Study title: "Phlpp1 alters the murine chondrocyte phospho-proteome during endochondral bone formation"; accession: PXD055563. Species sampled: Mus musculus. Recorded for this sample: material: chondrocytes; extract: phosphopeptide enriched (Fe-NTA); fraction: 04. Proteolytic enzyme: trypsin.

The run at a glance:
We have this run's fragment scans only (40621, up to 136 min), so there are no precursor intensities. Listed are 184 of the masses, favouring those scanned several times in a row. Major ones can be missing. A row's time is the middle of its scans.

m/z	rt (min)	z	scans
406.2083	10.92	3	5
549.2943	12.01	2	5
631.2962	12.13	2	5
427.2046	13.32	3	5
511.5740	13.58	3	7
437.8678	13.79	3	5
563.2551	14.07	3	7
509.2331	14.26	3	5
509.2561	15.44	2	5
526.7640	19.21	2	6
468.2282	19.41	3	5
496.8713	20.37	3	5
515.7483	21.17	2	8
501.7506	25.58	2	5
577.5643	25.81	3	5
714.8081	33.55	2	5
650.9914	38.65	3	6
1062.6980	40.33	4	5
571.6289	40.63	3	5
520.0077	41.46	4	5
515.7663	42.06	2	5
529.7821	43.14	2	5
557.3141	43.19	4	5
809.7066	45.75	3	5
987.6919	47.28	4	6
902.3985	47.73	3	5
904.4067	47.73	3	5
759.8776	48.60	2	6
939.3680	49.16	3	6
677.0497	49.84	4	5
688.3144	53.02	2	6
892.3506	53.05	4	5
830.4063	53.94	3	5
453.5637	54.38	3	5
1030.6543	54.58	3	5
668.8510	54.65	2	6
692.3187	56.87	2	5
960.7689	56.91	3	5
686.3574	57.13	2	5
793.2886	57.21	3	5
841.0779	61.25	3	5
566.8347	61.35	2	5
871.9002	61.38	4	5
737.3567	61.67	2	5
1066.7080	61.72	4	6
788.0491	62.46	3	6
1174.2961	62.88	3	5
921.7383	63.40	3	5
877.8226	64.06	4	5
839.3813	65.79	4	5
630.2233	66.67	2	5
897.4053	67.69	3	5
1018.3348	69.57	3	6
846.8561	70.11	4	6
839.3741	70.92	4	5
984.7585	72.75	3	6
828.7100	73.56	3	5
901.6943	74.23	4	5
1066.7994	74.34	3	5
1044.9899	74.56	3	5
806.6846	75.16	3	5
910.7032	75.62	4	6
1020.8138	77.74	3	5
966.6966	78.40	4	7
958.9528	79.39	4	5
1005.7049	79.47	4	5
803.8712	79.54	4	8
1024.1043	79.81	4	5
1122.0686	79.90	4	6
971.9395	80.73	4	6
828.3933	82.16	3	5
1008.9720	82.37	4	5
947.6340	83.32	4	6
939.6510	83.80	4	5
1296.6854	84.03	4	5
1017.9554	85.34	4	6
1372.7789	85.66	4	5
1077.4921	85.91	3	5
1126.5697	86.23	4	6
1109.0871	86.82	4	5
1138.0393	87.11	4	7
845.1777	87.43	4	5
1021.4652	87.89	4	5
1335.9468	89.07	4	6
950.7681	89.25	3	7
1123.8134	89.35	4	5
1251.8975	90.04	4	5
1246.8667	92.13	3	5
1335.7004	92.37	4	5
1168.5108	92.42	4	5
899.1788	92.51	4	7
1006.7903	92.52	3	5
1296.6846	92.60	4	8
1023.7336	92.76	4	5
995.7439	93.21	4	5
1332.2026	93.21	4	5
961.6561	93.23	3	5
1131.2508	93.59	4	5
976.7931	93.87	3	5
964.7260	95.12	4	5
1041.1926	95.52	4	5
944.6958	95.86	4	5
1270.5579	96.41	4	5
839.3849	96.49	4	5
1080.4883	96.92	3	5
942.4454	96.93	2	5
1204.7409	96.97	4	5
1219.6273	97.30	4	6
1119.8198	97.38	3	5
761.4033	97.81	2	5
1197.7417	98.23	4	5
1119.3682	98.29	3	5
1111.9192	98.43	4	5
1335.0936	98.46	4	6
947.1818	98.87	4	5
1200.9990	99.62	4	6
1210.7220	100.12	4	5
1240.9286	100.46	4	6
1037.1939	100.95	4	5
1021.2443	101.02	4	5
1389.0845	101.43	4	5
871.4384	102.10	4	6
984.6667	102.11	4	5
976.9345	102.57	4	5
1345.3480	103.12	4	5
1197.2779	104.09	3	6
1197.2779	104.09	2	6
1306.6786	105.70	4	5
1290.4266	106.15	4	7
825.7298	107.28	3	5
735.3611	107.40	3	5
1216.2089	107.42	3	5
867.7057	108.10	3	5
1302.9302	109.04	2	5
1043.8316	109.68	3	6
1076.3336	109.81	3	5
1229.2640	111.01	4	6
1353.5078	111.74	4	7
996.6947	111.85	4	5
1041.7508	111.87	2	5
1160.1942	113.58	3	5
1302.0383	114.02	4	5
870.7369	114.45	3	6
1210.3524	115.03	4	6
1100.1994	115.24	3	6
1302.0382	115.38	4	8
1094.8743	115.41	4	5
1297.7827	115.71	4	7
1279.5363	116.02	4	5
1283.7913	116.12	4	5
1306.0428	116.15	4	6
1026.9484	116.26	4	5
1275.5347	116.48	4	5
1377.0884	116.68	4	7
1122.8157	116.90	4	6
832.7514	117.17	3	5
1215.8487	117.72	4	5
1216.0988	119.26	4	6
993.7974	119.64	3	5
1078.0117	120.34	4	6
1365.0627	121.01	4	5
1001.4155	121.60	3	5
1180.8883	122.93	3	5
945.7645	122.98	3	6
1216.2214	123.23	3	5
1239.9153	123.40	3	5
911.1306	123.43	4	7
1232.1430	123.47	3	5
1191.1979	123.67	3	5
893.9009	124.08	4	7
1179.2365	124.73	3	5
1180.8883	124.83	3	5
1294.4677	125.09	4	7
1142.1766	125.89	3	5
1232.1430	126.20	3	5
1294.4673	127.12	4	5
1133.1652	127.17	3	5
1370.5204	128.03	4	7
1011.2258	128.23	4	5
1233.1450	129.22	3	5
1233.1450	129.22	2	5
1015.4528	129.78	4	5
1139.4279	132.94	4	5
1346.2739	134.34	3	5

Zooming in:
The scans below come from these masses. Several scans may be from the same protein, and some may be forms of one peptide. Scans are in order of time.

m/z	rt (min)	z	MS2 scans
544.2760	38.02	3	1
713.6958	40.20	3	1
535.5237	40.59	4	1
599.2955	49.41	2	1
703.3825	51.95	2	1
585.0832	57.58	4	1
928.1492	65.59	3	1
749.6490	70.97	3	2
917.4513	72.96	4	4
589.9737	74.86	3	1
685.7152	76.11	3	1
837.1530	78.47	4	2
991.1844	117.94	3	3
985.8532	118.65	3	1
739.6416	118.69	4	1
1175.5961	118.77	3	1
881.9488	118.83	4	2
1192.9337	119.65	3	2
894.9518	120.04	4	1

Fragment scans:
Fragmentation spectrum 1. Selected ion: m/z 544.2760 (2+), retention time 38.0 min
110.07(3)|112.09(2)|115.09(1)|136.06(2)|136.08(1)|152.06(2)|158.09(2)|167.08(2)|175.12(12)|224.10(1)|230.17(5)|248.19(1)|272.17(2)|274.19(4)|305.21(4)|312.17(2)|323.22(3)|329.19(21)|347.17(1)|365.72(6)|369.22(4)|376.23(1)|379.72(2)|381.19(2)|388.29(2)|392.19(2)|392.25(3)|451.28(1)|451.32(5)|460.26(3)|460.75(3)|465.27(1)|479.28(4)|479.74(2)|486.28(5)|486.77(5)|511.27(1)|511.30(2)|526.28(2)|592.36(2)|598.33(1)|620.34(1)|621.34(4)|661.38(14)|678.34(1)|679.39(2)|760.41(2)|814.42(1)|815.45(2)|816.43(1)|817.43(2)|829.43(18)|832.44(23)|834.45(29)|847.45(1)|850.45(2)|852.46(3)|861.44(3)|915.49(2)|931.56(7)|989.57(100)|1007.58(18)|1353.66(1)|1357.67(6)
Putative peptide: unidentified

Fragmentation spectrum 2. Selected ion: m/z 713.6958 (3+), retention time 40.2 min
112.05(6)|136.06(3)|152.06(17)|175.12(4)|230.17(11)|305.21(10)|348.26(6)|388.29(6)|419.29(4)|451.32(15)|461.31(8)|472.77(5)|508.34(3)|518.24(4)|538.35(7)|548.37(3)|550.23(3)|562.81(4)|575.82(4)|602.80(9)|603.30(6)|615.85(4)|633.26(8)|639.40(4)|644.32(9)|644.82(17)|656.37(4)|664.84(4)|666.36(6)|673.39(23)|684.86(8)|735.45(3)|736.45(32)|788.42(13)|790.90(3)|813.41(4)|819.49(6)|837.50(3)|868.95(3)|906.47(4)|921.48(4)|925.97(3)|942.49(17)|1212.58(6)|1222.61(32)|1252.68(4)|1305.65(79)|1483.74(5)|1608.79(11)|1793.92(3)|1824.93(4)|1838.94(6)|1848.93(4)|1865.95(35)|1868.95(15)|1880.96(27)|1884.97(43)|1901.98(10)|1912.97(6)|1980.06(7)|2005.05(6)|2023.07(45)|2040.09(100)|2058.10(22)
Putative peptide: (tmtpro)-RPDDRYDT(ph)PTSK(tmtpro) [almost certain, 99%]
Explained peaks:
- 305.21: tag ion
- 451.32: y(1)
- 461.31: b(1)
- 472.77: b(5)(2+)
- 538.35: y(2)
- 550.23: int(DDRY)
- 602.80: b(7)-18(2+)
- 603.30: b(7)-17(2+)
- 639.40: y(3)
- 656.37: b(3)-17
- 673.39: b(3)
- 684.86: y(9)-98(2+)
- 736.45: y(4)
- 788.42: b(4)
- 790.90: y(11)-98(2+)
- 819.49: y(5)-98
- 1222.61: b(7)
- 1305.65: b(8)-98
- 1483.74: y(10)-98

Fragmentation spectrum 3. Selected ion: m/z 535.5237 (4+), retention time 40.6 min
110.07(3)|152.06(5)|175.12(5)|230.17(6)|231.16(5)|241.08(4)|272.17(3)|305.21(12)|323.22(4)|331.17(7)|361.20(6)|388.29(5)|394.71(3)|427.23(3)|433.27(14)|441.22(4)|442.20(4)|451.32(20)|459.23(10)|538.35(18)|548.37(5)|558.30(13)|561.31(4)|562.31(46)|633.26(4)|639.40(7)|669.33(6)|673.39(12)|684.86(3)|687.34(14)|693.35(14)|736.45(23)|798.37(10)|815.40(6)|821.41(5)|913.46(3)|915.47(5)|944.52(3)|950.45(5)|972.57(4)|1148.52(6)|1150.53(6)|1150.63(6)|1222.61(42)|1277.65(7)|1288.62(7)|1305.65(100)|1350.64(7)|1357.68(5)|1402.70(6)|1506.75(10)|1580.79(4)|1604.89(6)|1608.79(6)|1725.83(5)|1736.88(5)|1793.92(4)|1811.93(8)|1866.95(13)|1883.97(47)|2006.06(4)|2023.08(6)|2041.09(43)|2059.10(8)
The same neutral mass as scan 2, at another charge and at about the same time. Shared peaks include scan 2's b(3), b(7), y(1), y(2), y(3) and y(4).
Putative peptide: (tmtpro)-RPDDRYDT(ph)PTSK(tmtpro) [almost certain, 99%]
Explained peaks:
- 231.16: b(1)(2+)
- 305.21: tag ion
- 394.71: b(4)(2+)
- 451.32: y(1)
- 538.35: y(2)
- 639.40: y(3)
- 673.39: b(3)
- 684.86: y(9)-98(2+)
- 736.45: y(4)
- 944.52: b(5)
- 1222.61: b(7)
- 1305.65: b(8)-98
- 1402.70: b(9)-98
- 1580.79: y(11)-98

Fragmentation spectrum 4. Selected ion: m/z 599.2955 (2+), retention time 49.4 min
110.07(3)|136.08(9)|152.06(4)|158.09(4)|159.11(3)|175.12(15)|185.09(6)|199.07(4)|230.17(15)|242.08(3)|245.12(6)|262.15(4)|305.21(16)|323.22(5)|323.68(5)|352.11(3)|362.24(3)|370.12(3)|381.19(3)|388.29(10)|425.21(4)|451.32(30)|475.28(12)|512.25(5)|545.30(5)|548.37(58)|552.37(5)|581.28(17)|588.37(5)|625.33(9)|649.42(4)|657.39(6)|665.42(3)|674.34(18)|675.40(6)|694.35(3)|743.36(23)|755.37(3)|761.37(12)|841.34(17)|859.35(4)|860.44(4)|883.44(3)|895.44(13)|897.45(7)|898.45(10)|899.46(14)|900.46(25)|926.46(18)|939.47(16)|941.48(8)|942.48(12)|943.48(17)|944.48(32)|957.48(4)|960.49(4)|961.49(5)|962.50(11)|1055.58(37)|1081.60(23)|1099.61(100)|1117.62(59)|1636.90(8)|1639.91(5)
Putative peptide: (tmtpro)-TS(ph)LSYSR [more likely than not, 70%]; else (tmtpro)-T(ph)SLSYSR [less likely, 20%]
Explained peaks (best match):
- 136.08: imm. Y
- 158.09: y(1)-17
- 175.12: y(1)
- 245.12: y(2)-17
- 262.15: y(2)
- 305.21: tag ion
- 425.21: y(3)
- 475.28: b(2)-98
- 512.25: y(4)
- 588.37: b(3)-98
- 625.33: y(5)
- 675.40: b(4)-98
- 694.35: y(6)-98
- 755.37: b(4)-18

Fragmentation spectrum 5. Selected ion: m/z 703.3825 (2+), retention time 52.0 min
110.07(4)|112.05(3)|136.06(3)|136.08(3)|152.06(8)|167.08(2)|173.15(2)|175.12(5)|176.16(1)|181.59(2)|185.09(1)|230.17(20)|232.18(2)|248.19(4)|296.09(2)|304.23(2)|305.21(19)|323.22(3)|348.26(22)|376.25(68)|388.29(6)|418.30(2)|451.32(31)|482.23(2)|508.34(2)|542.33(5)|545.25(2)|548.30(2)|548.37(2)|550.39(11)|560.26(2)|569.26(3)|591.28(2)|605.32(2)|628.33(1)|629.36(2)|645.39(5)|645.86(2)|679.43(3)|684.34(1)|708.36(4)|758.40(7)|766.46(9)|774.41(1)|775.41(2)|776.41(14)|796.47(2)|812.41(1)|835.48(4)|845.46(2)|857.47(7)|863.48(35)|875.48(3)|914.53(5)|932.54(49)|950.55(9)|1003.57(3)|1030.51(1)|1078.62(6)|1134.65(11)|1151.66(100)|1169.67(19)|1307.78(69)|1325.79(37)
Putative peptide: (tmtpro)-APS(ph)SEVK(tmtpro) [almost certain, 98%]
Explained peaks:
- 305.21: tag ion
- 348.26: a(1)
- 376.25: b(1)
- 451.32: y(1)
- 542.33: b(3)-98
- 550.39: y(2)
- 629.36: b(4)-98
- 679.43: y(3)
- 758.40: b(5)-98
- 766.46: y(4)
- 835.48: y(5)-98
- 857.47: b(6)-98
- 932.54: y(6)-98
- 1030.51: y(6)

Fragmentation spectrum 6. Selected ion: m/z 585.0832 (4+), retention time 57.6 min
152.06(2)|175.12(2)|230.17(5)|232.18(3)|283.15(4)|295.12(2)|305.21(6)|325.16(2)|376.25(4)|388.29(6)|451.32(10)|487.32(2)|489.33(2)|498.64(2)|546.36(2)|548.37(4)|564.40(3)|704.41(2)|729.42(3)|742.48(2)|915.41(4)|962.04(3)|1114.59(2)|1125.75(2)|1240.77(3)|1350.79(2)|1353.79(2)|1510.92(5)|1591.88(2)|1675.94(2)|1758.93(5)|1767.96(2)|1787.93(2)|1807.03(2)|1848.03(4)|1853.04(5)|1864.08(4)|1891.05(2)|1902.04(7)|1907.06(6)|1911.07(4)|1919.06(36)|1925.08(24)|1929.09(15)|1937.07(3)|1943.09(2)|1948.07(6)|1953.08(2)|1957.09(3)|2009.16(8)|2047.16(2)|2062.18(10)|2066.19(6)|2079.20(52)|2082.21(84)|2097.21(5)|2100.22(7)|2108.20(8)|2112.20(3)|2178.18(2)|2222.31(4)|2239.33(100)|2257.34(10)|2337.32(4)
Putative peptide: (tmtpro)-ALGNS(ph)NRDK(tmtpro)EIK(tmtpro) [highly likely, 90%]
Explained peaks:
- 305.21: tag ion
- 376.25: b(1)
- 451.32: y(1)
- 489.33: b(2)
- 546.36: b(3)
- 564.40: y(2)
- 729.42: b(5)-98
- 1114.59: b(8)-98
- 1125.75: y(4)
- 1240.77: y(5)
- 1510.92: y(7)
- 1675.94: b(10)-98
- 1864.08: y(11)-98
- 2337.32: precursor

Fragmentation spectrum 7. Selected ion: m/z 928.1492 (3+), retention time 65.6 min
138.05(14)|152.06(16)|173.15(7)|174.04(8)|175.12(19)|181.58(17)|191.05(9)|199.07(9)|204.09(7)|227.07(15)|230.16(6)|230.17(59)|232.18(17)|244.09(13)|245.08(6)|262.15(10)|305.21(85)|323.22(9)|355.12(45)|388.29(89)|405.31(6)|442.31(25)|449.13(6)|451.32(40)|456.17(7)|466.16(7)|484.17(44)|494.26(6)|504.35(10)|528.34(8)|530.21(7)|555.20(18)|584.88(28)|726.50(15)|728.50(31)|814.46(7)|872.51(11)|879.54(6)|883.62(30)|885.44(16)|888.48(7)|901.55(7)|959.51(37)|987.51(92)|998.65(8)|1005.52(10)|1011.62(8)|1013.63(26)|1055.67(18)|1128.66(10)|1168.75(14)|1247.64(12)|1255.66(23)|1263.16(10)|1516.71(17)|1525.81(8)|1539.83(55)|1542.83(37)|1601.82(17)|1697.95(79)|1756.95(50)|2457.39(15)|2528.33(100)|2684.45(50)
Putative peptide: (ac)-S(ph)DQEAK(tmtpro)PSTEDLGDK(tmtpro)K(tmtpro) [almost certain, 99%]
Explained peaks:
- 227.07: b(2)-98
- 305.21: tag ion
- 355.12: b(3)-98
- 442.31: y(2)(2+)
- 451.32: y(1)
- 484.17: b(4)-98
- 494.26: b(6)-98(2+)
- 528.34: y(4)(2+)
- 530.21: int(PSTED)
- 555.20: b(5)-98
- 584.88: y(5)(2+)
- 883.62: y(2)
- 987.51: b(6)-98
- 998.65: y(3)
- 1055.67: y(4)
- 1168.75: y(5)
- 1516.71: b(11)-98
- 1697.95: y(10)

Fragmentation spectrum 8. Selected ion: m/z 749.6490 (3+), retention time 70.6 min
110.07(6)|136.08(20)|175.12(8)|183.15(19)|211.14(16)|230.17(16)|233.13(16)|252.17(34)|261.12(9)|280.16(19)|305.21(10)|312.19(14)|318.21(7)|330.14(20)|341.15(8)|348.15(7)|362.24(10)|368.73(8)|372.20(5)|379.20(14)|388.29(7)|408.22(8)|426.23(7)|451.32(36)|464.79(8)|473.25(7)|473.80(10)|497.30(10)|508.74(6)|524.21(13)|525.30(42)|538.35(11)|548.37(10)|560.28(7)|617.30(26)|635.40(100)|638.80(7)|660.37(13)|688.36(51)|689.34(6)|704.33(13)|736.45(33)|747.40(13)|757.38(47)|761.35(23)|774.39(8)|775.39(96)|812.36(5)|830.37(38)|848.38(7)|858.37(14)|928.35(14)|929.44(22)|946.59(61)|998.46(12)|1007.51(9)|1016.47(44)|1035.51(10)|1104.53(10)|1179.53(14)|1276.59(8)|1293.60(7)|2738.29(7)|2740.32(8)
Putative peptide: (tmtpro)-GYYSPYS(ph)VSGSGSTAGS(ph)R [about even, 60%]; else (tmtpro)-GYYSPYSVS(ph)GSGSTAGS(ph)R [less likely, 25%]; else (tmtpro)-GYYSPYS(ph)VSGSGST(ph)AGSR [less likely, 5%]
Explained peaks (best match):
- 136.08: imm. Y
- 175.12: y(1)
- 305.21: tag ion
- 330.14: int(YSP-18)
- 348.15: int(YSP)
- 362.24: b(1)
- 372.20: y(4)-98
- 473.25: y(5)-98
- 497.30: a(2)
- 525.30: b(2)
- 560.28: y(6)-98
- 617.30: y(7)-98
- 660.37: a(3)
- 688.36: b(3)
- 704.33: y(8)-98
- 747.40: a(4)
- 757.38: b(4)-18
- 761.35: y(9)-98
- 775.39: b(4)
- 848.38: y(10)-98
- 928.35: y(10)-18
- 1007.51: a(6)
- 1035.51: b(6)
- 1104.53: b(7)-98

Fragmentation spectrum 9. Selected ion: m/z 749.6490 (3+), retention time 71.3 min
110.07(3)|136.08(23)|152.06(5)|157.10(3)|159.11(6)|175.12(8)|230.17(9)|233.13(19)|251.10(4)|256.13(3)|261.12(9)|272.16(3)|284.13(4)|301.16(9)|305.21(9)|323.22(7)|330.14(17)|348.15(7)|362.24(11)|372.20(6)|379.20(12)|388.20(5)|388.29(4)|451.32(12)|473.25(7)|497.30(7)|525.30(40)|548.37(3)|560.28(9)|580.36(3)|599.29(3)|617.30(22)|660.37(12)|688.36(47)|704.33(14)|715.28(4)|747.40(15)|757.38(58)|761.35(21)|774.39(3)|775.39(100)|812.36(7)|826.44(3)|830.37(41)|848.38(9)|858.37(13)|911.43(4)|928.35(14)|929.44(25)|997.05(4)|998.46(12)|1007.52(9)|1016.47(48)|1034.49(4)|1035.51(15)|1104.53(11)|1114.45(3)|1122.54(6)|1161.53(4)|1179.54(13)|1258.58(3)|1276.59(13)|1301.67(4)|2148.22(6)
Putative peptide: (tmtpro)-GYYSPYSVS(ph)GSGSTAGS(ph)R [highly likely, 90%]; else (tmtpro)-GYYSPYS(ph)VSGSGSTAGS(ph)R [less likely, 5%]
Explained peaks (best match):
- 136.08: imm. Y
- 175.12: y(1)
- 233.13: int(PY-28)
- 251.10: int(YS)
- 261.12: int(PY)
- 301.16: y(3)-98
- 305.21: tag ion
- 330.14: int(YSP-18)
- 348.15: int(YSP)
- 362.24: b(1)
- 372.20: y(4)-98
- 473.25: y(5)-98
- 497.30: a(2)
- 525.30: b(2)
- 560.28: y(6)-98
- 617.30: y(7)-98
- 660.37: a(3)
- 688.36: b(3)
- 704.33: y(8)-98
- 715.28: y(7)
- 747.40: a(4)
- 757.38: b(4)-18
- 761.35: y(9)-98
- 775.39: b(4)
- 928.35: y(10)-98
- 1007.52: a(6)
- 1035.51: b(6)
- 1104.53: b(7)-18
- 1114.45: y(12)-98
- 1122.54: b(7)

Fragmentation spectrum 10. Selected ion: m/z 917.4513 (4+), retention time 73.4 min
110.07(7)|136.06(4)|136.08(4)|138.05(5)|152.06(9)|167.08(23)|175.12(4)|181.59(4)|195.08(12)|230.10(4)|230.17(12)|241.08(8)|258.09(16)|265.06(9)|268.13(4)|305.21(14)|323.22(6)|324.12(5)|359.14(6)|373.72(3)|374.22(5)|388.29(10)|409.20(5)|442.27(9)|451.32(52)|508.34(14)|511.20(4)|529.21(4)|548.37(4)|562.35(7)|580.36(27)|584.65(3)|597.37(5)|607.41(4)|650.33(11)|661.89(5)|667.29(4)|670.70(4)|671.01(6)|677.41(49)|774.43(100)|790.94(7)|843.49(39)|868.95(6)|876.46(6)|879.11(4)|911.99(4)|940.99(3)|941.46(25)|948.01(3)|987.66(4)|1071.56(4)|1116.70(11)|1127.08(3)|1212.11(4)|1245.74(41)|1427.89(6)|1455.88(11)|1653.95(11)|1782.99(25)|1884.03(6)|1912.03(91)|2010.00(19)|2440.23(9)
Putative peptide: (tmtpro)-HIK(tmtpro)EEPLS(ph)EEEPC(cam)TSTAVPS(ph)PEK(tmtpro) [almost certain, 99%]
Explained peaks:
- 110.07: imm. H
- 230.10: int(PC(cam)-28)
- 258.09: int(PC(cam))
- 265.06: int(PS(ph))
- 305.21: tag ion
- 359.14: int(PC(cam)T)
- 373.72: y(4)-98(2+)
- 442.27: b(1)
- 451.32: y(1)
- 562.35: y(2)-18
- 580.36: y(2)
- 584.65: b(9)(3+)
- 650.33: y(9)(2+)
- 677.41: y(3)
- 843.49: y(5)-98
- 876.46: b(9)(2+)
- 940.99: b(10)(2+)
- 941.46: y(5)
- 987.66: b(3)
- 1116.70: b(4)
- 1245.74: b(5)
- 1427.89: a(7)
- 1455.88: b(7)
- 1653.95: b(9)-98
- 1782.99: b(10)-98
- 1912.03: b(11)-98
- 2010.00: b(11)

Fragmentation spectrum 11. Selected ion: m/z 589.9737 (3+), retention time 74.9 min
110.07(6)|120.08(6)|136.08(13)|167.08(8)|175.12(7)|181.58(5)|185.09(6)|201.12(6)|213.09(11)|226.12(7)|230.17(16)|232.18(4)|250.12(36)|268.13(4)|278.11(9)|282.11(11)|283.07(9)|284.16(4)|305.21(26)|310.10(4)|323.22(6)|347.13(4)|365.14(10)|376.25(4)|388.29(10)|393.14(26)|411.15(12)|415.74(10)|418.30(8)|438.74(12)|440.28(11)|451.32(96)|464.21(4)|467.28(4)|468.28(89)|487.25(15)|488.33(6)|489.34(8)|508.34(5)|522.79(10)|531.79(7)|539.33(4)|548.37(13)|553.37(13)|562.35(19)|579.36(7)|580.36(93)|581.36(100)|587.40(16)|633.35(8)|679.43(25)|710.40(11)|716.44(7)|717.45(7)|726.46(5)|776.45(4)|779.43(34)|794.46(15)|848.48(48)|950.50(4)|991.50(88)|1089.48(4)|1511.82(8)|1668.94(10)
Putative peptide: (tmtpro)-YIES(ph)PDVEK(tmtpro) [almost certain, 99%]
Explained peaks:
- 136.08: imm. Y
- 185.09: int(PD-28)
- 213.09: int(PD)
- 305.21: tag ion
- 440.28: a(1)
- 451.32: y(1)
- 468.28: b(1)
- 553.37: a(2)
- 562.35: y(2)-18
- 580.36: y(2)
- 581.36: b(2)
- 679.43: y(3)
- 710.40: b(3)
- 776.45: y(4)-18
- 779.43: b(4)-98
- 794.46: y(4)
- 991.50: b(6)-98
- 1089.48: b(6)

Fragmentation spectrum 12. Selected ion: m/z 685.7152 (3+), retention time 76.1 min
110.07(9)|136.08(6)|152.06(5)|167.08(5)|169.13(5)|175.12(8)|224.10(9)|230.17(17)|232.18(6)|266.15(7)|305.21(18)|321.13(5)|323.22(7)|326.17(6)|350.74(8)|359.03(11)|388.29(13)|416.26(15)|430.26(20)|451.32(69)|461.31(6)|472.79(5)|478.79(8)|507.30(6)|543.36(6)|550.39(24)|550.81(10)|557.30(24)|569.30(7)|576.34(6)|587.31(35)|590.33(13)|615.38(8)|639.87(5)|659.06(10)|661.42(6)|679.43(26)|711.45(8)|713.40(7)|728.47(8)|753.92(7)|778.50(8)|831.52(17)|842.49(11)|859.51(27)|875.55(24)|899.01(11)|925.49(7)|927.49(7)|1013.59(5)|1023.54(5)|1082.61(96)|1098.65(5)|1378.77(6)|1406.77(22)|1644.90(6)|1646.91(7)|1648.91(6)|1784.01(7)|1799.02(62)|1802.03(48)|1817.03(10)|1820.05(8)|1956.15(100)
Putative peptide: (tmtpro)-RVPAMPGS(ph)PVEVK(tmtpro) [almost certain, 99%]
Explained peaks:
- 305.21: tag ion
- 326.17: int(PVE)
- 430.26: b(5)(2+)
- 451.32: y(1)
- 461.31: b(1)
- 472.79: y(6)-98(2+)
- 478.79: b(6)(2+)
- 507.30: b(7)(2+)
- 543.36: b(2)-17
- 550.39: y(2)
- 590.33: b(9)-98(2+)
- 639.87: b(10)-98(2+)
- 661.42: y(3)-18
- 679.43: y(3)
- 711.45: b(4)-17
- 728.47: b(4)
- 753.92: b(12)-98(2+)
- 778.50: y(4)
- 831.52: a(5)
- 842.49: b(5)-17
- 859.51: b(5)
- 875.55: y(5)
- 1013.59: b(7)
- 1082.61: b(8)-98
- 1098.65: y(8)-98

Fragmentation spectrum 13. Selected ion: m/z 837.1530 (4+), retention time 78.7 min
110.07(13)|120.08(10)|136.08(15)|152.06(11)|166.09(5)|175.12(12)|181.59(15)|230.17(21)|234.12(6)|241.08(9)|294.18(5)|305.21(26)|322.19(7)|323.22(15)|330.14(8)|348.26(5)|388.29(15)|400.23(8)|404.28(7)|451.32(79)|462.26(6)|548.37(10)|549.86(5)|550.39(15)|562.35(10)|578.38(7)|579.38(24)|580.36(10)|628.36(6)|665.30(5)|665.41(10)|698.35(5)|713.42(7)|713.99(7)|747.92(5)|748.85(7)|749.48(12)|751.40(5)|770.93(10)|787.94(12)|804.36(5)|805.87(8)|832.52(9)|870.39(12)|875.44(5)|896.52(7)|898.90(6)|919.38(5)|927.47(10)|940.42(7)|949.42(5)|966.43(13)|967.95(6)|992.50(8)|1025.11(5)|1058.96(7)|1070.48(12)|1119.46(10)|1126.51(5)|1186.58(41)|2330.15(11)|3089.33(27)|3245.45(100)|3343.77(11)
Putative peptide: (tmtpro)-LNES(ph)DEQHQENEGTNQLVM(ox)GIQK(tmtpro) [highly likely, 90%]
Explained peaks:
- 110.07: imm. H
- 305.21: tag ion
- 451.32: y(1)
- 562.35: y(2)-17
- 579.38: y(2)
- 748.85: b(10)-98(2+)
- 749.48: y(4)
- 805.87: b(11)-98(2+)
- 832.52: y(5)-64
- 870.39: b(12)-98(2+)
- 896.52: y(5)
- 898.90: b(13)-98(2+)
- 919.38: b(12)(2+)
- 949.42: b(14)-98(2+)
- 1070.48: b(16)-98(2+)
- 1119.46: b(16)(2+)

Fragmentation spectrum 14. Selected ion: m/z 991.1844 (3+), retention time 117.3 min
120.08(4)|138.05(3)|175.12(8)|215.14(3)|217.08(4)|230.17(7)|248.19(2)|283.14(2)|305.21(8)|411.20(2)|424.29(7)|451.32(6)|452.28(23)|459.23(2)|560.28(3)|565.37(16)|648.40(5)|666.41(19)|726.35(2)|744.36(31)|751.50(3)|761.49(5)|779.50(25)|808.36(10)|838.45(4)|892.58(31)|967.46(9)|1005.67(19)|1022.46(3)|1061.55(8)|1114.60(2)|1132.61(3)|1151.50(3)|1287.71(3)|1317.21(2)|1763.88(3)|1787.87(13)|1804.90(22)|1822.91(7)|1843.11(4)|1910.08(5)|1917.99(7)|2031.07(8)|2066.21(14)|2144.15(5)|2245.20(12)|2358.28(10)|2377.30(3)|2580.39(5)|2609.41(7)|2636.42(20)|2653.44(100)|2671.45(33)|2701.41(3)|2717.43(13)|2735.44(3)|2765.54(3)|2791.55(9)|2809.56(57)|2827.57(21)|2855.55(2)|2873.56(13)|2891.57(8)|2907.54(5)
Putative peptide: (tmtpro)-FITLLLPGGAQTAVRPGS(ph)PSTSNM(ox)R [highly likely, 90%]
Explained peaks:
- 120.08: imm. F
- 175.12: y(1)
- 283.14: int(PGGA)
- 305.21: tag ion
- 411.20: int(PGGAQ)
- 424.29: a(1)
- 452.28: b(1)
- 459.23: y(4)-64
- 560.28: y(5)-64
- 565.37: b(2)
- 648.40: b(3)-18
- 666.41: b(3)
- 744.36: y(7)-64
- 751.50: a(4)
- 761.49: b(4)-18
- 779.50: b(4)
- 808.36: y(7)
- 892.58: b(5)
- 1005.67: b(6)
- 1843.11: b(15)
- 2066.21: b(18)-98

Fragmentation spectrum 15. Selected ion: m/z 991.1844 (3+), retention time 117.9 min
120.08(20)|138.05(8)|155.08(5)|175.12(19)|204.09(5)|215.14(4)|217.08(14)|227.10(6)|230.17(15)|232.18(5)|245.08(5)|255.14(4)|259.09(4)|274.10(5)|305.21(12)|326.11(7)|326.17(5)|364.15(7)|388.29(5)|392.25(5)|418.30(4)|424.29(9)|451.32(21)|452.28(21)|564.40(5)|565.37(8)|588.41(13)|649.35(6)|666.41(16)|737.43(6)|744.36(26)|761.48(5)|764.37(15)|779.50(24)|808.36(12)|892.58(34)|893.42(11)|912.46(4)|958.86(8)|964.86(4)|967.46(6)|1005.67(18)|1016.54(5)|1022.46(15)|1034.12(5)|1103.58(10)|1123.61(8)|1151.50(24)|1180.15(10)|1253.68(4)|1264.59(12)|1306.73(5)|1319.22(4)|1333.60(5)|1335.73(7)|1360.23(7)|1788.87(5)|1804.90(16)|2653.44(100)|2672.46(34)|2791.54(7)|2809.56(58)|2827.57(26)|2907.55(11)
Same precursor as scan 14. Shared peaks include scan 14's b(1), b(2), b(3), b(4), b(5), b(6), y(1) and y(7).
Putative peptide: (tmtpro)-FITLLLPGGAQTAVRPGS(ph)PSTSNM(ox)R [more likely than not, 80%]; else (tmtpro)-FITLLLPGGAQT(ph)AVRPGSPSTSNM(ox)R [less likely, 5%]
Explained peaks (best match):
- 120.08: imm. F
- 175.12: y(1)
- 305.21: tag ion
- 424.29: a(1)
- 452.28: b(1)
- 565.37: b(2)
- 666.41: b(3)
- 744.36: y(7)-64
- 761.48: b(4)-18
- 779.50: b(4)
- 808.36: y(7)
- 892.58: b(5)
- 1005.67: b(6)

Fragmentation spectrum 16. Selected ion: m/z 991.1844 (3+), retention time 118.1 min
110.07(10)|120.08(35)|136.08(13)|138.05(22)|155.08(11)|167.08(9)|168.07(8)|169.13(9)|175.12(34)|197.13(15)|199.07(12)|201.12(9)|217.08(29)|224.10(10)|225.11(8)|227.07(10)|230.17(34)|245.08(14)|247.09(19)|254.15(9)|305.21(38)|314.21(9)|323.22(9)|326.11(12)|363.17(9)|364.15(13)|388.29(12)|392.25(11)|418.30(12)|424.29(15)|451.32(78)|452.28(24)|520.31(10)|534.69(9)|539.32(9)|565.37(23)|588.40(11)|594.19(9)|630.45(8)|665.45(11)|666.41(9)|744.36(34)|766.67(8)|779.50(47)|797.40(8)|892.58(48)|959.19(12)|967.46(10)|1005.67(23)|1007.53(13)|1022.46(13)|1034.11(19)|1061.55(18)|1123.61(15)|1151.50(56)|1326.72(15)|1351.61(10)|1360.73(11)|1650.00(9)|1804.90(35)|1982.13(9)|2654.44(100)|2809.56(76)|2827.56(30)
Putative peptide: (tmtpro)-FITLLLPGGAQTAVRPGS(ph)PSTSNM(ox)R [less likely, 35%]; else (tmtpro)-FITLLLPGGAQTAVRPGSPS(ph)TSNM(ox)R [less likely, 20%]; else (tmtpro)-FITLLLPGGAQTAVRPGSPSTS(ph)NM(ox)R [less likely, 20%]; else (tmtpro)-FITLLLPGGAQTAVRPGSPST(ph)SNM(ox)R [less likely, 10%]; else another sequence or form [less likely, 15%]
Explained peaks (best match):
- 120.08: imm. F
- 175.12: y(1)
- 305.21: tag ion
- 424.29: a(1)
- 452.28: b(1)
- 565.37: b(2)
- 666.41: b(3)
- 744.36: y(7)-64
- 779.50: b(4)
- 892.58: b(5)
- 1005.67: b(6)

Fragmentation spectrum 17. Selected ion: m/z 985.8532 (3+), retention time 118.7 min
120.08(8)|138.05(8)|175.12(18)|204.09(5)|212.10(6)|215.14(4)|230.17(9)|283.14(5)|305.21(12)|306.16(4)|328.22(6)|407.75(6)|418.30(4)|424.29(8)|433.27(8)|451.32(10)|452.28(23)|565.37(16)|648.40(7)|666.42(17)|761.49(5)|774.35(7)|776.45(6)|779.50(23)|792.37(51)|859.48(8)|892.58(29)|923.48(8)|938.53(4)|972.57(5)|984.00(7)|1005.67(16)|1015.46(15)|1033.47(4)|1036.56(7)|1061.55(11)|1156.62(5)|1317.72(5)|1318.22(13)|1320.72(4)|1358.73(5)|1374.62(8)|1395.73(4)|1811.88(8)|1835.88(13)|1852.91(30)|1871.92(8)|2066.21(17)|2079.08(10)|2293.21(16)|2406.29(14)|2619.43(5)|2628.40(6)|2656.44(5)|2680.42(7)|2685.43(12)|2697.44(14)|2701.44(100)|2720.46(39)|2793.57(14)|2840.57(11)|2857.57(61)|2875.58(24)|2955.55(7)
Compared with scan 14, this peptide measures about 15.99 Da lighter. Shared peaks include scan 14's b(1), b(2), b(3), b(4), b(5), b(6) and y(1). Moved by the same mass: scan 14's y(7) to 792.37.
Putative peptide: (tmtpro)-FITLLLPGGAQTAVRPGS(ph)PSTSNMR [highly likely, 85%]; else (tmtpro)-FITLLLPGGAQT(ph)AVRPGSPSTSNMR [less likely, 5%]
Explained peaks (best match):
- 120.08: imm. F
- 175.12: y(1)
- 212.10: int(PGG)
- 283.14: int(PGGA)
- 305.21: tag ion
- 306.16: y(2)
- 328.22: int(ITL)
- 424.29: a(1)
- 452.28: b(1)
- 565.37: b(2)
- 648.40: b(3)-18
- 666.42: b(3)
- 761.49: b(4)-18
- 774.35: y(7)-18
- 779.50: b(4)
- 792.37: y(7)
- 892.58: b(5)
- 1005.67: b(6)
- 1015.46: y(10)-98
- 1852.91: y(19)-98
- 2066.21: b(18)-98
- 2079.08: y(21)-98
- 2293.21: y(23)-98
- 2406.29: y(24)-98
- 2955.55: precursor

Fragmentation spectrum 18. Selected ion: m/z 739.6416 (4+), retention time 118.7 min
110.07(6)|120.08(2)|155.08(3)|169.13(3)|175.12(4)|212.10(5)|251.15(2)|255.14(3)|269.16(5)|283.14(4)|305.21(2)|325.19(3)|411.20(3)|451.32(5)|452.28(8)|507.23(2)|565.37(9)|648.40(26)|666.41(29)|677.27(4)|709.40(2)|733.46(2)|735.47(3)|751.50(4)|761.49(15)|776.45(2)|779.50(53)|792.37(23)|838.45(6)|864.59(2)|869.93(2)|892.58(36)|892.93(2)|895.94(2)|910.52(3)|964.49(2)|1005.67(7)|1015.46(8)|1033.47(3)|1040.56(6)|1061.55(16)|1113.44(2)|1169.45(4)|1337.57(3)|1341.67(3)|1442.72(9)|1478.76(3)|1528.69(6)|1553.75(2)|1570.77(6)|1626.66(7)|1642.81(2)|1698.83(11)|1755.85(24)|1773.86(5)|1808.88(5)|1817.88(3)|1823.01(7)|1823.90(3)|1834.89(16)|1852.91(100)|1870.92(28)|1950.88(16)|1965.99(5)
Same neutral mass as scan 17, at another charge and at about the same time. Shared peaks include scan 17's b(1), b(2), b(3), b(4), b(5), b(6), y(1) and y(7).
Putative peptide: (tmtpro)-FITLLLPGGAQTAVRPGS(ph)PSTSNMR [highly likely, 95%]
Explained peaks:
- 120.08: imm. F
- 155.08: int(PG)
- 175.12: y(1)
- 212.10: int(PGG)
- 283.14: int(PGGA)
- 305.21: tag ion
- 325.19: int(LPGG)
- 411.20: int(PGGAQ)
- 452.28: b(1)
- 507.23: y(4)
- 565.37: b(2)
- 648.40: b(3)-18
- 666.41: b(3)
- 751.50: a(4)
- 761.49: b(4)-18
- 779.50: b(4)
- 792.37: y(7)
- 864.59: a(5)
- 892.58: b(5)
- 1005.67: b(6)
- 1015.46: y(10)-98
- 1113.44: y(10)
- 1341.67: y(13)-98
- 1442.72: y(14)-98
- 1570.77: y(15)-98
- 1698.83: y(17)-98
- 1755.85: y(18)-98
- 1852.91: y(19)-98
- 1950.88: y(19)
- 1965.99: y(20)-98

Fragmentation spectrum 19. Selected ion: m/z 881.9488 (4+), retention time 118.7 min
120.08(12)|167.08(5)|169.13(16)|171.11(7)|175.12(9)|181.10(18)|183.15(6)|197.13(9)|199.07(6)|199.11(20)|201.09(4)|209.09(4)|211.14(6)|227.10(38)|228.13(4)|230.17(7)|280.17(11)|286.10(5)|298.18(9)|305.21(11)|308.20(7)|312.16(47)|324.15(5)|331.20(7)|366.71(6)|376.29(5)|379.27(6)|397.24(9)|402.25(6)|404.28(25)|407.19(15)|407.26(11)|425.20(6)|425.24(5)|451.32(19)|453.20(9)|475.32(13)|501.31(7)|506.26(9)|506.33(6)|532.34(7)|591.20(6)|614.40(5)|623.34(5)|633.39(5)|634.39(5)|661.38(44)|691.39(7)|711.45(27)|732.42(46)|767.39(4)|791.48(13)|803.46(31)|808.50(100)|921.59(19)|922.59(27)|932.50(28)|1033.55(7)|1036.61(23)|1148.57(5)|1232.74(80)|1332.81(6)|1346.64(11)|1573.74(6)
Putative peptide: (tmtpro)-VAGEAAETDS(ph)EPEPEPTVVPVDLPPLVVQR [more likely than not, 75%]; else (tmtpro)-VAGEAAETDSEPEPEPT(ph)VVPVDLPPLVVQR [less likely, 25%]
Explained peaks (best match):
- 169.13: int(VP-28)
- 171.11: int(PT-28)
- 175.12: y(1)
- 181.10: int(PT-18)
- 183.15: int(LP-28)
- 197.13: int(VP)
- 199.11: int(PT)
- 201.09: int(EA)
- 209.09: int(EP-18)
- 211.14: int(LP)
- 227.10: int(EP)
- 228.13: int(VQ)
- 280.17: int(PTV-18)
- 298.18: int(PTV)
- 305.21: tag ion
- 308.20: int(LPP)
- 312.16: int(PVD)
- 324.15: int(PEP)
- 376.29: a(1)
- 397.24: int(PTVV)
- 402.25: y(3)
- 404.28: b(1)
- 407.26: int(PPLV)
- 425.20: int(PEPT)
- 425.24: int(PVDL)
- 453.20: int(EPEP)
- 475.32: b(2)
- 501.31: y(4)
- 506.33: int(PPLVV)
- 532.34: b(3)
- 614.40: y(5)
- 623.34: int(PEPTVV)
- 633.39: a(4)
- 634.39: int(PPLVVQ)
- 661.38: b(4)
- 711.45: y(6)
- 732.42: b(5)
- 791.48: y(7)-17
- 803.46: b(6)
- 808.50: y(7)
- 921.59: y(8)
- 932.50: b(7)
- 1033.55: b(8)
- 1036.61: y(9)
- 1148.57: b(9)
- 1232.74: y(11)
- 1346.64: b(11)-98

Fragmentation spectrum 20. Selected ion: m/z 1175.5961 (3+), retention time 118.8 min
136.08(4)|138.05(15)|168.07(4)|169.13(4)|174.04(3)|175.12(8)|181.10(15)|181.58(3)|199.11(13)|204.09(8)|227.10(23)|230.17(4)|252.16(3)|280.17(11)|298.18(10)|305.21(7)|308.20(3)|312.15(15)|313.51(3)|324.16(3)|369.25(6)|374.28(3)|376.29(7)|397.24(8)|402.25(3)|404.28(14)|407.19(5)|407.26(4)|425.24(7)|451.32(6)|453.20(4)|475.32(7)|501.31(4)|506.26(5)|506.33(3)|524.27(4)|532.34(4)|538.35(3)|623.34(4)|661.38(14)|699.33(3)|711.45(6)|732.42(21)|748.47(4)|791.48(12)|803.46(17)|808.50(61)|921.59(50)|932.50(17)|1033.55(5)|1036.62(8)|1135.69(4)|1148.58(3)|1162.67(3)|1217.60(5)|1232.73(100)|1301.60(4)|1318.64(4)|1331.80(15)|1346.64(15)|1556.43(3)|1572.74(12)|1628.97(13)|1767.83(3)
Putative peptide: (tmtpro)-VAGEAAETDS(ph)EPEPEPTVVPVDLPPLVVQR [almost certain, 99%]
Explained peaks:
- 175.12: y(1)
- 181.10: int(PT-18)
- 199.11: int(PT)
- 227.10: int(EP)
- 280.17: int(PTV-18)
- 298.18: int(PTV)
- 305.21: tag ion
- 308.20: int(LPP)
- 312.15: int(PVD)
- 324.16: int(PEP)
- 376.29: a(1)
- 397.24: int(PTVV)
- 402.25: y(3)
- 404.28: b(1)
- 407.26: int(PPLV)
- 425.24: int(PVDL)
- 453.20: int(EPEP)
- 475.32: b(2)
- 501.31: y(4)
- 506.33: int(PPLVV)
- 524.27: int(PEPTV)
- 532.34: b(3)
- 623.34: int(PEPTVV)
- 661.38: b(4)
- 711.45: y(6)
- 732.42: b(5)
- 791.48: y(7)-17
- 803.46: b(6)
- 808.50: y(7)
- 921.59: y(8)
- 932.50: b(7)
- 1033.55: b(8)
- 1036.62: y(9)
- 1135.69: y(10)
- 1148.58: b(9)
- 1217.60: b(10)-98
- 1232.73: y(11)
- 1331.80: y(12)
- 1346.64: b(11)-98
- 1572.74: b(13)-98
- 1628.97: y(15)

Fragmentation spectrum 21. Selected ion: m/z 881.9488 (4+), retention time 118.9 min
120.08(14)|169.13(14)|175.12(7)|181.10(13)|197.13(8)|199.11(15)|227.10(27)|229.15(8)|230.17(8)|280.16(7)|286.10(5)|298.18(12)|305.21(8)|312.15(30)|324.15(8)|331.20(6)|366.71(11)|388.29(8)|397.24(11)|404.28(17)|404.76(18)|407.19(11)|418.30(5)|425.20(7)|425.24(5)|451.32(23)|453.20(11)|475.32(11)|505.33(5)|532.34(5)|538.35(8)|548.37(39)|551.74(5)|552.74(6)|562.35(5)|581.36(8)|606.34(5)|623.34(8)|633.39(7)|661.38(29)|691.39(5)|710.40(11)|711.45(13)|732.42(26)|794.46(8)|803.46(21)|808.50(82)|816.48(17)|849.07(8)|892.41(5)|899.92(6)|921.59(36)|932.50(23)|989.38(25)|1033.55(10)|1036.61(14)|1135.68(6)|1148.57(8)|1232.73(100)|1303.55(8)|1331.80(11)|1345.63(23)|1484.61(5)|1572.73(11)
Same neutral mass as scan 20, at another charge and at about the same time. Recurring here: scan 20's y(1), y(6), y(7), y(8), y(9), y(10), y(11) and y(12).
Putative peptide: (tmtpro)-VAGEAAETDS(ph)EPEPEPTVVPVDLPPLVVQR [highly likely, 95%]; else (tmtpro)-VAGEAAETDSEPEPEPT(ph)VVPVDLPPLVVQR [less likely, 5%]
Explained peaks (best match):
- 169.13: int(VP-28)
- 175.12: y(1)
- 181.10: int(PT-18)
- 197.13: int(VP)
- 199.11: int(PT)
- 227.10: int(EP)
- 280.16: int(PTV-18)
- 298.18: int(PTV)
- 305.21: tag ion
- 312.15: int(PVD)
- 324.15: int(PEP)
- 397.24: int(PTVV)
- 404.28: b(1)
- 404.76: y(7)(2+)
- 425.20: int(PEPT)
- 425.24: int(PVDL)
- 453.20: int(EPEP)
- 475.32: b(2)
- 532.34: b(3)
- 623.34: int(PEPTVV)
- 633.39: a(4)
- 661.38: b(4)
- 711.45: y(6)
- 732.42: b(5)
- 803.46: b(6)
- 808.50: y(7)
- 921.59: y(8)
- 932.50: b(7)
- 1033.55: b(8)
- 1036.61: y(9)
- 1135.68: y(10)
- 1148.57: b(9)
- 1232.73: y(11)
- 1331.80: y(12)
- 1572.73: b(13)-98

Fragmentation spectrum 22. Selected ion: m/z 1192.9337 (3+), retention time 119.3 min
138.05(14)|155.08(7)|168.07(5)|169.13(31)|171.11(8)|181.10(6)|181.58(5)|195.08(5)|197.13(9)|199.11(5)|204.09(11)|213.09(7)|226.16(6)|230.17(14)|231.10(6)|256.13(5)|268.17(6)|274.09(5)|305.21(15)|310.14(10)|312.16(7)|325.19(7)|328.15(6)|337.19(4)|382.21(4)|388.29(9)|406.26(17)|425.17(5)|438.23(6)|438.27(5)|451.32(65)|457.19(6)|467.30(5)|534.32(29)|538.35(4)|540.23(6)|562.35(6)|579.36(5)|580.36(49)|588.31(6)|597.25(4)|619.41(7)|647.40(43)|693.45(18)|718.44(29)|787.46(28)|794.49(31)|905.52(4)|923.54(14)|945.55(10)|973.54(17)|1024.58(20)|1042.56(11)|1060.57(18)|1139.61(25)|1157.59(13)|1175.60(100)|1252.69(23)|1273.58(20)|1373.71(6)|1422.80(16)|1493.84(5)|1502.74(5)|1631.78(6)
Putative peptide: (tmtpro)-TQLAS(ph)WSDPTEETGPVAGILDTETLEK(tmtpro) [more likely than not, 75%]; else (tmtpro)-TQLASWS(ph)DPTEETGPVAGILDTETLEK(tmtpro) [less likely, 20%]
Explained peaks (best match):
- 155.08: int(GP)
- 169.13: int(PV-28)
- 171.11: int(VA)
- 181.10: int(PT-18)
- 197.13: int(PV)
- 199.11: int(PT)
- 213.09: int(DP)
- 231.10: int(TE)
- 256.13: int(TGP)
- 268.17: int(PVA)
- 305.21: tag ion
- 310.14: int(PTE-18)
- 325.19: int(GPVA)
- 328.15: int(PTE)
- 406.26: b(1)
- 438.27: int(PVAGI)
- 451.32: y(1)
- 457.19: int(PTEE)
- 534.32: b(2)
- 562.35: y(2)-18
- 580.36: y(2)
- 619.41: a(3)
- 647.40: b(3)
- 693.45: y(3)
- 718.44: b(4)
- 787.46: b(5)-98
- 794.49: y(4)
- 905.52: y(5)-18
- 923.54: y(5)
- 973.54: b(6)-98
- 1024.58: y(6)
- 1060.57: b(7)-98
- 1139.61: y(7)
- 1175.60: b(8)-98
- 1252.69: y(8)
- 1273.58: b(8)
- 1373.71: b(10)-98
- 1422.80: y(10)
- 1493.84: y(11)
- 1502.74: b(11)-98
- 1631.78: b(12)-98

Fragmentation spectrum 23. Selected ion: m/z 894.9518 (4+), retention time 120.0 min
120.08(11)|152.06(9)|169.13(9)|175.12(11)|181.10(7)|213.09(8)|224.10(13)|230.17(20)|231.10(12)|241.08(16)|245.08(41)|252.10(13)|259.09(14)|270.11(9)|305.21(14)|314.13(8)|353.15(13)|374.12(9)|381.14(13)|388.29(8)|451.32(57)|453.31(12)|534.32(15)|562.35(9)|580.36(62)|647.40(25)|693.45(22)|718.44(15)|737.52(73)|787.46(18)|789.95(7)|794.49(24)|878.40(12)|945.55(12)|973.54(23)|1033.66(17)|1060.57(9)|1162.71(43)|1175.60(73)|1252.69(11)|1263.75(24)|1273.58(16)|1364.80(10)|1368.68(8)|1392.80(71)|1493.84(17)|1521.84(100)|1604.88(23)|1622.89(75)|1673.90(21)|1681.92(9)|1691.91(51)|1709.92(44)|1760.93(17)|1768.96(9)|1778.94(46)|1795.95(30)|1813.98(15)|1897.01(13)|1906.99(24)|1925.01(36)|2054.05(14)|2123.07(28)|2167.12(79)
Putative peptide: (tmtpro)-TQLAS(ph)WSDPTEETGPVAGILDTETLEK(tmtpro) [highly likely, 90%]; else (tmtpro)-TQLASWS(ph)DPTEETGPVAGILDTETLEK(tmtpro) [less likely, 5%]
Explained peaks (best match):
- 305.21: tag ion
- 314.13: int(DPT)
- 451.32: y(1)
- 534.32: b(2)
- 562.35: y(2)-18
- 580.36: y(2)
- 647.40: b(3)
- 693.45: y(3)
- 718.44: b(4)
- 787.46: b(5)-98
- 794.49: y(4)
- 973.54: b(6)-98
- 1060.57: b(7)-98
- 1175.60: b(8)-98
- 1252.69: y(8)
- 1273.58: b(8)
- 1493.84: y(11)

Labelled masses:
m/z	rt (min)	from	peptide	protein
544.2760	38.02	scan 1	unassigned	-
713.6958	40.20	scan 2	(tmtpro)-RPDDRYDT(ph)PTSK(tmtpro)	Setd2
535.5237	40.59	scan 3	(tmtpro)-RPDDRYDT(ph)PTSK(tmtpro)	Setd2
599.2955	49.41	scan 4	(tmtpro)-TS(ph)LSYSR (site uncertain)	Setd2
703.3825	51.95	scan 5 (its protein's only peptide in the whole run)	(tmtpro)-APS(ph)SEVK(tmtpro)	Polr2m (rests on one peptide)
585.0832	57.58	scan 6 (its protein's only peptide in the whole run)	(tmtpro)-ALGNS(ph)NRDK(tmtpro)EIK(tmtpro)	Cdc42bpb (rests on one peptide)
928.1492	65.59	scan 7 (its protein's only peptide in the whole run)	(ac)-S(ph)DQEAK(tmtpro)PSTEDLGDK(tmtpro)K(tmtpro)	Sumo1 (rests on one peptide)
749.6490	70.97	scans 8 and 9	(tmtpro)-GYYSPYSVS(ph)GSGSTAGS(ph)R (site uncertain)	Plec
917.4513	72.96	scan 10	(tmtpro)-HIK(tmtpro)EEPLS(ph)EEEPC(cam)TSTAVPS(ph)PEK(tmtpro)	Nop58
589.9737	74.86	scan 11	(tmtpro)-YIES(ph)PDVEK(tmtpro)	Taf7
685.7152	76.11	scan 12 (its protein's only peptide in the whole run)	(tmtpro)-RVPAMPGS(ph)PVEVK(tmtpro)	Cbfa2t2 (rests on one peptide)
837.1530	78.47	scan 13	(tmtpro)-LNES(ph)DEQHQENEGTNQLVM(ox)GIQK(tmtpro)	Taf7
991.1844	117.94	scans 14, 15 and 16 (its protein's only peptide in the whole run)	(tmtpro)-FITLLLPGGAQTAVRPGS(ph)PSTSNM(ox)R	Trrap (rests on one peptide)
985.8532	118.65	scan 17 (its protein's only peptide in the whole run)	(tmtpro)-FITLLLPGGAQTAVRPGS(ph)PSTSNMR (site uncertain)	Trrap (rests on one peptide)
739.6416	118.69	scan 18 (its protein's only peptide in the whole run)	(tmtpro)-FITLLLPGGAQTAVRPGS(ph)PSTSNMR	Trrap (rests on one peptide)
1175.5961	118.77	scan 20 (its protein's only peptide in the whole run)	(tmtpro)-VAGEAAETDS(ph)EPEPEPTVVPVDLPPLVVQR	Bloc1s3 (rests on one peptide)
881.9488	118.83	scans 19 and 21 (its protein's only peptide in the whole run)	(tmtpro)-VAGEAAETDS(ph)EPEPEPTVVPVDLPPLVVQR (site uncertain)	Bloc1s3 (rests on one peptide)
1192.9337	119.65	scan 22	(tmtpro)-TQLAS(ph)WSDPTEETGPVAGILDTETLEK(tmtpro) (site uncertain)	Plec
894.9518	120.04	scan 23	(tmtpro)-TQLAS(ph)WSDPTEETGPVAGILDTETLEK(tmtpro) (site uncertain)	Plec

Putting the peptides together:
- Scans 2, 3 and 4: 2 peptides of Histone-lysine N-methyltransferase SETD2 (Setd2, E9Q5F9). These scans cover residues 416-422 and 2067-2078 of its 2537 residues.
- Scans 8, 9, 22 and 23: 2 peptides of Plectin (Plec, Q9QXS1). These scans cover residues 4409-4435 and 4617-4634 of its 4691 residues.
- Scans 11 and 13: 2 peptides of Transcription initiation factor TFIID subunit 7 (Taf7, Q9R1C0). These scans cover residues 156-164 and 253-275 of its 341 residues.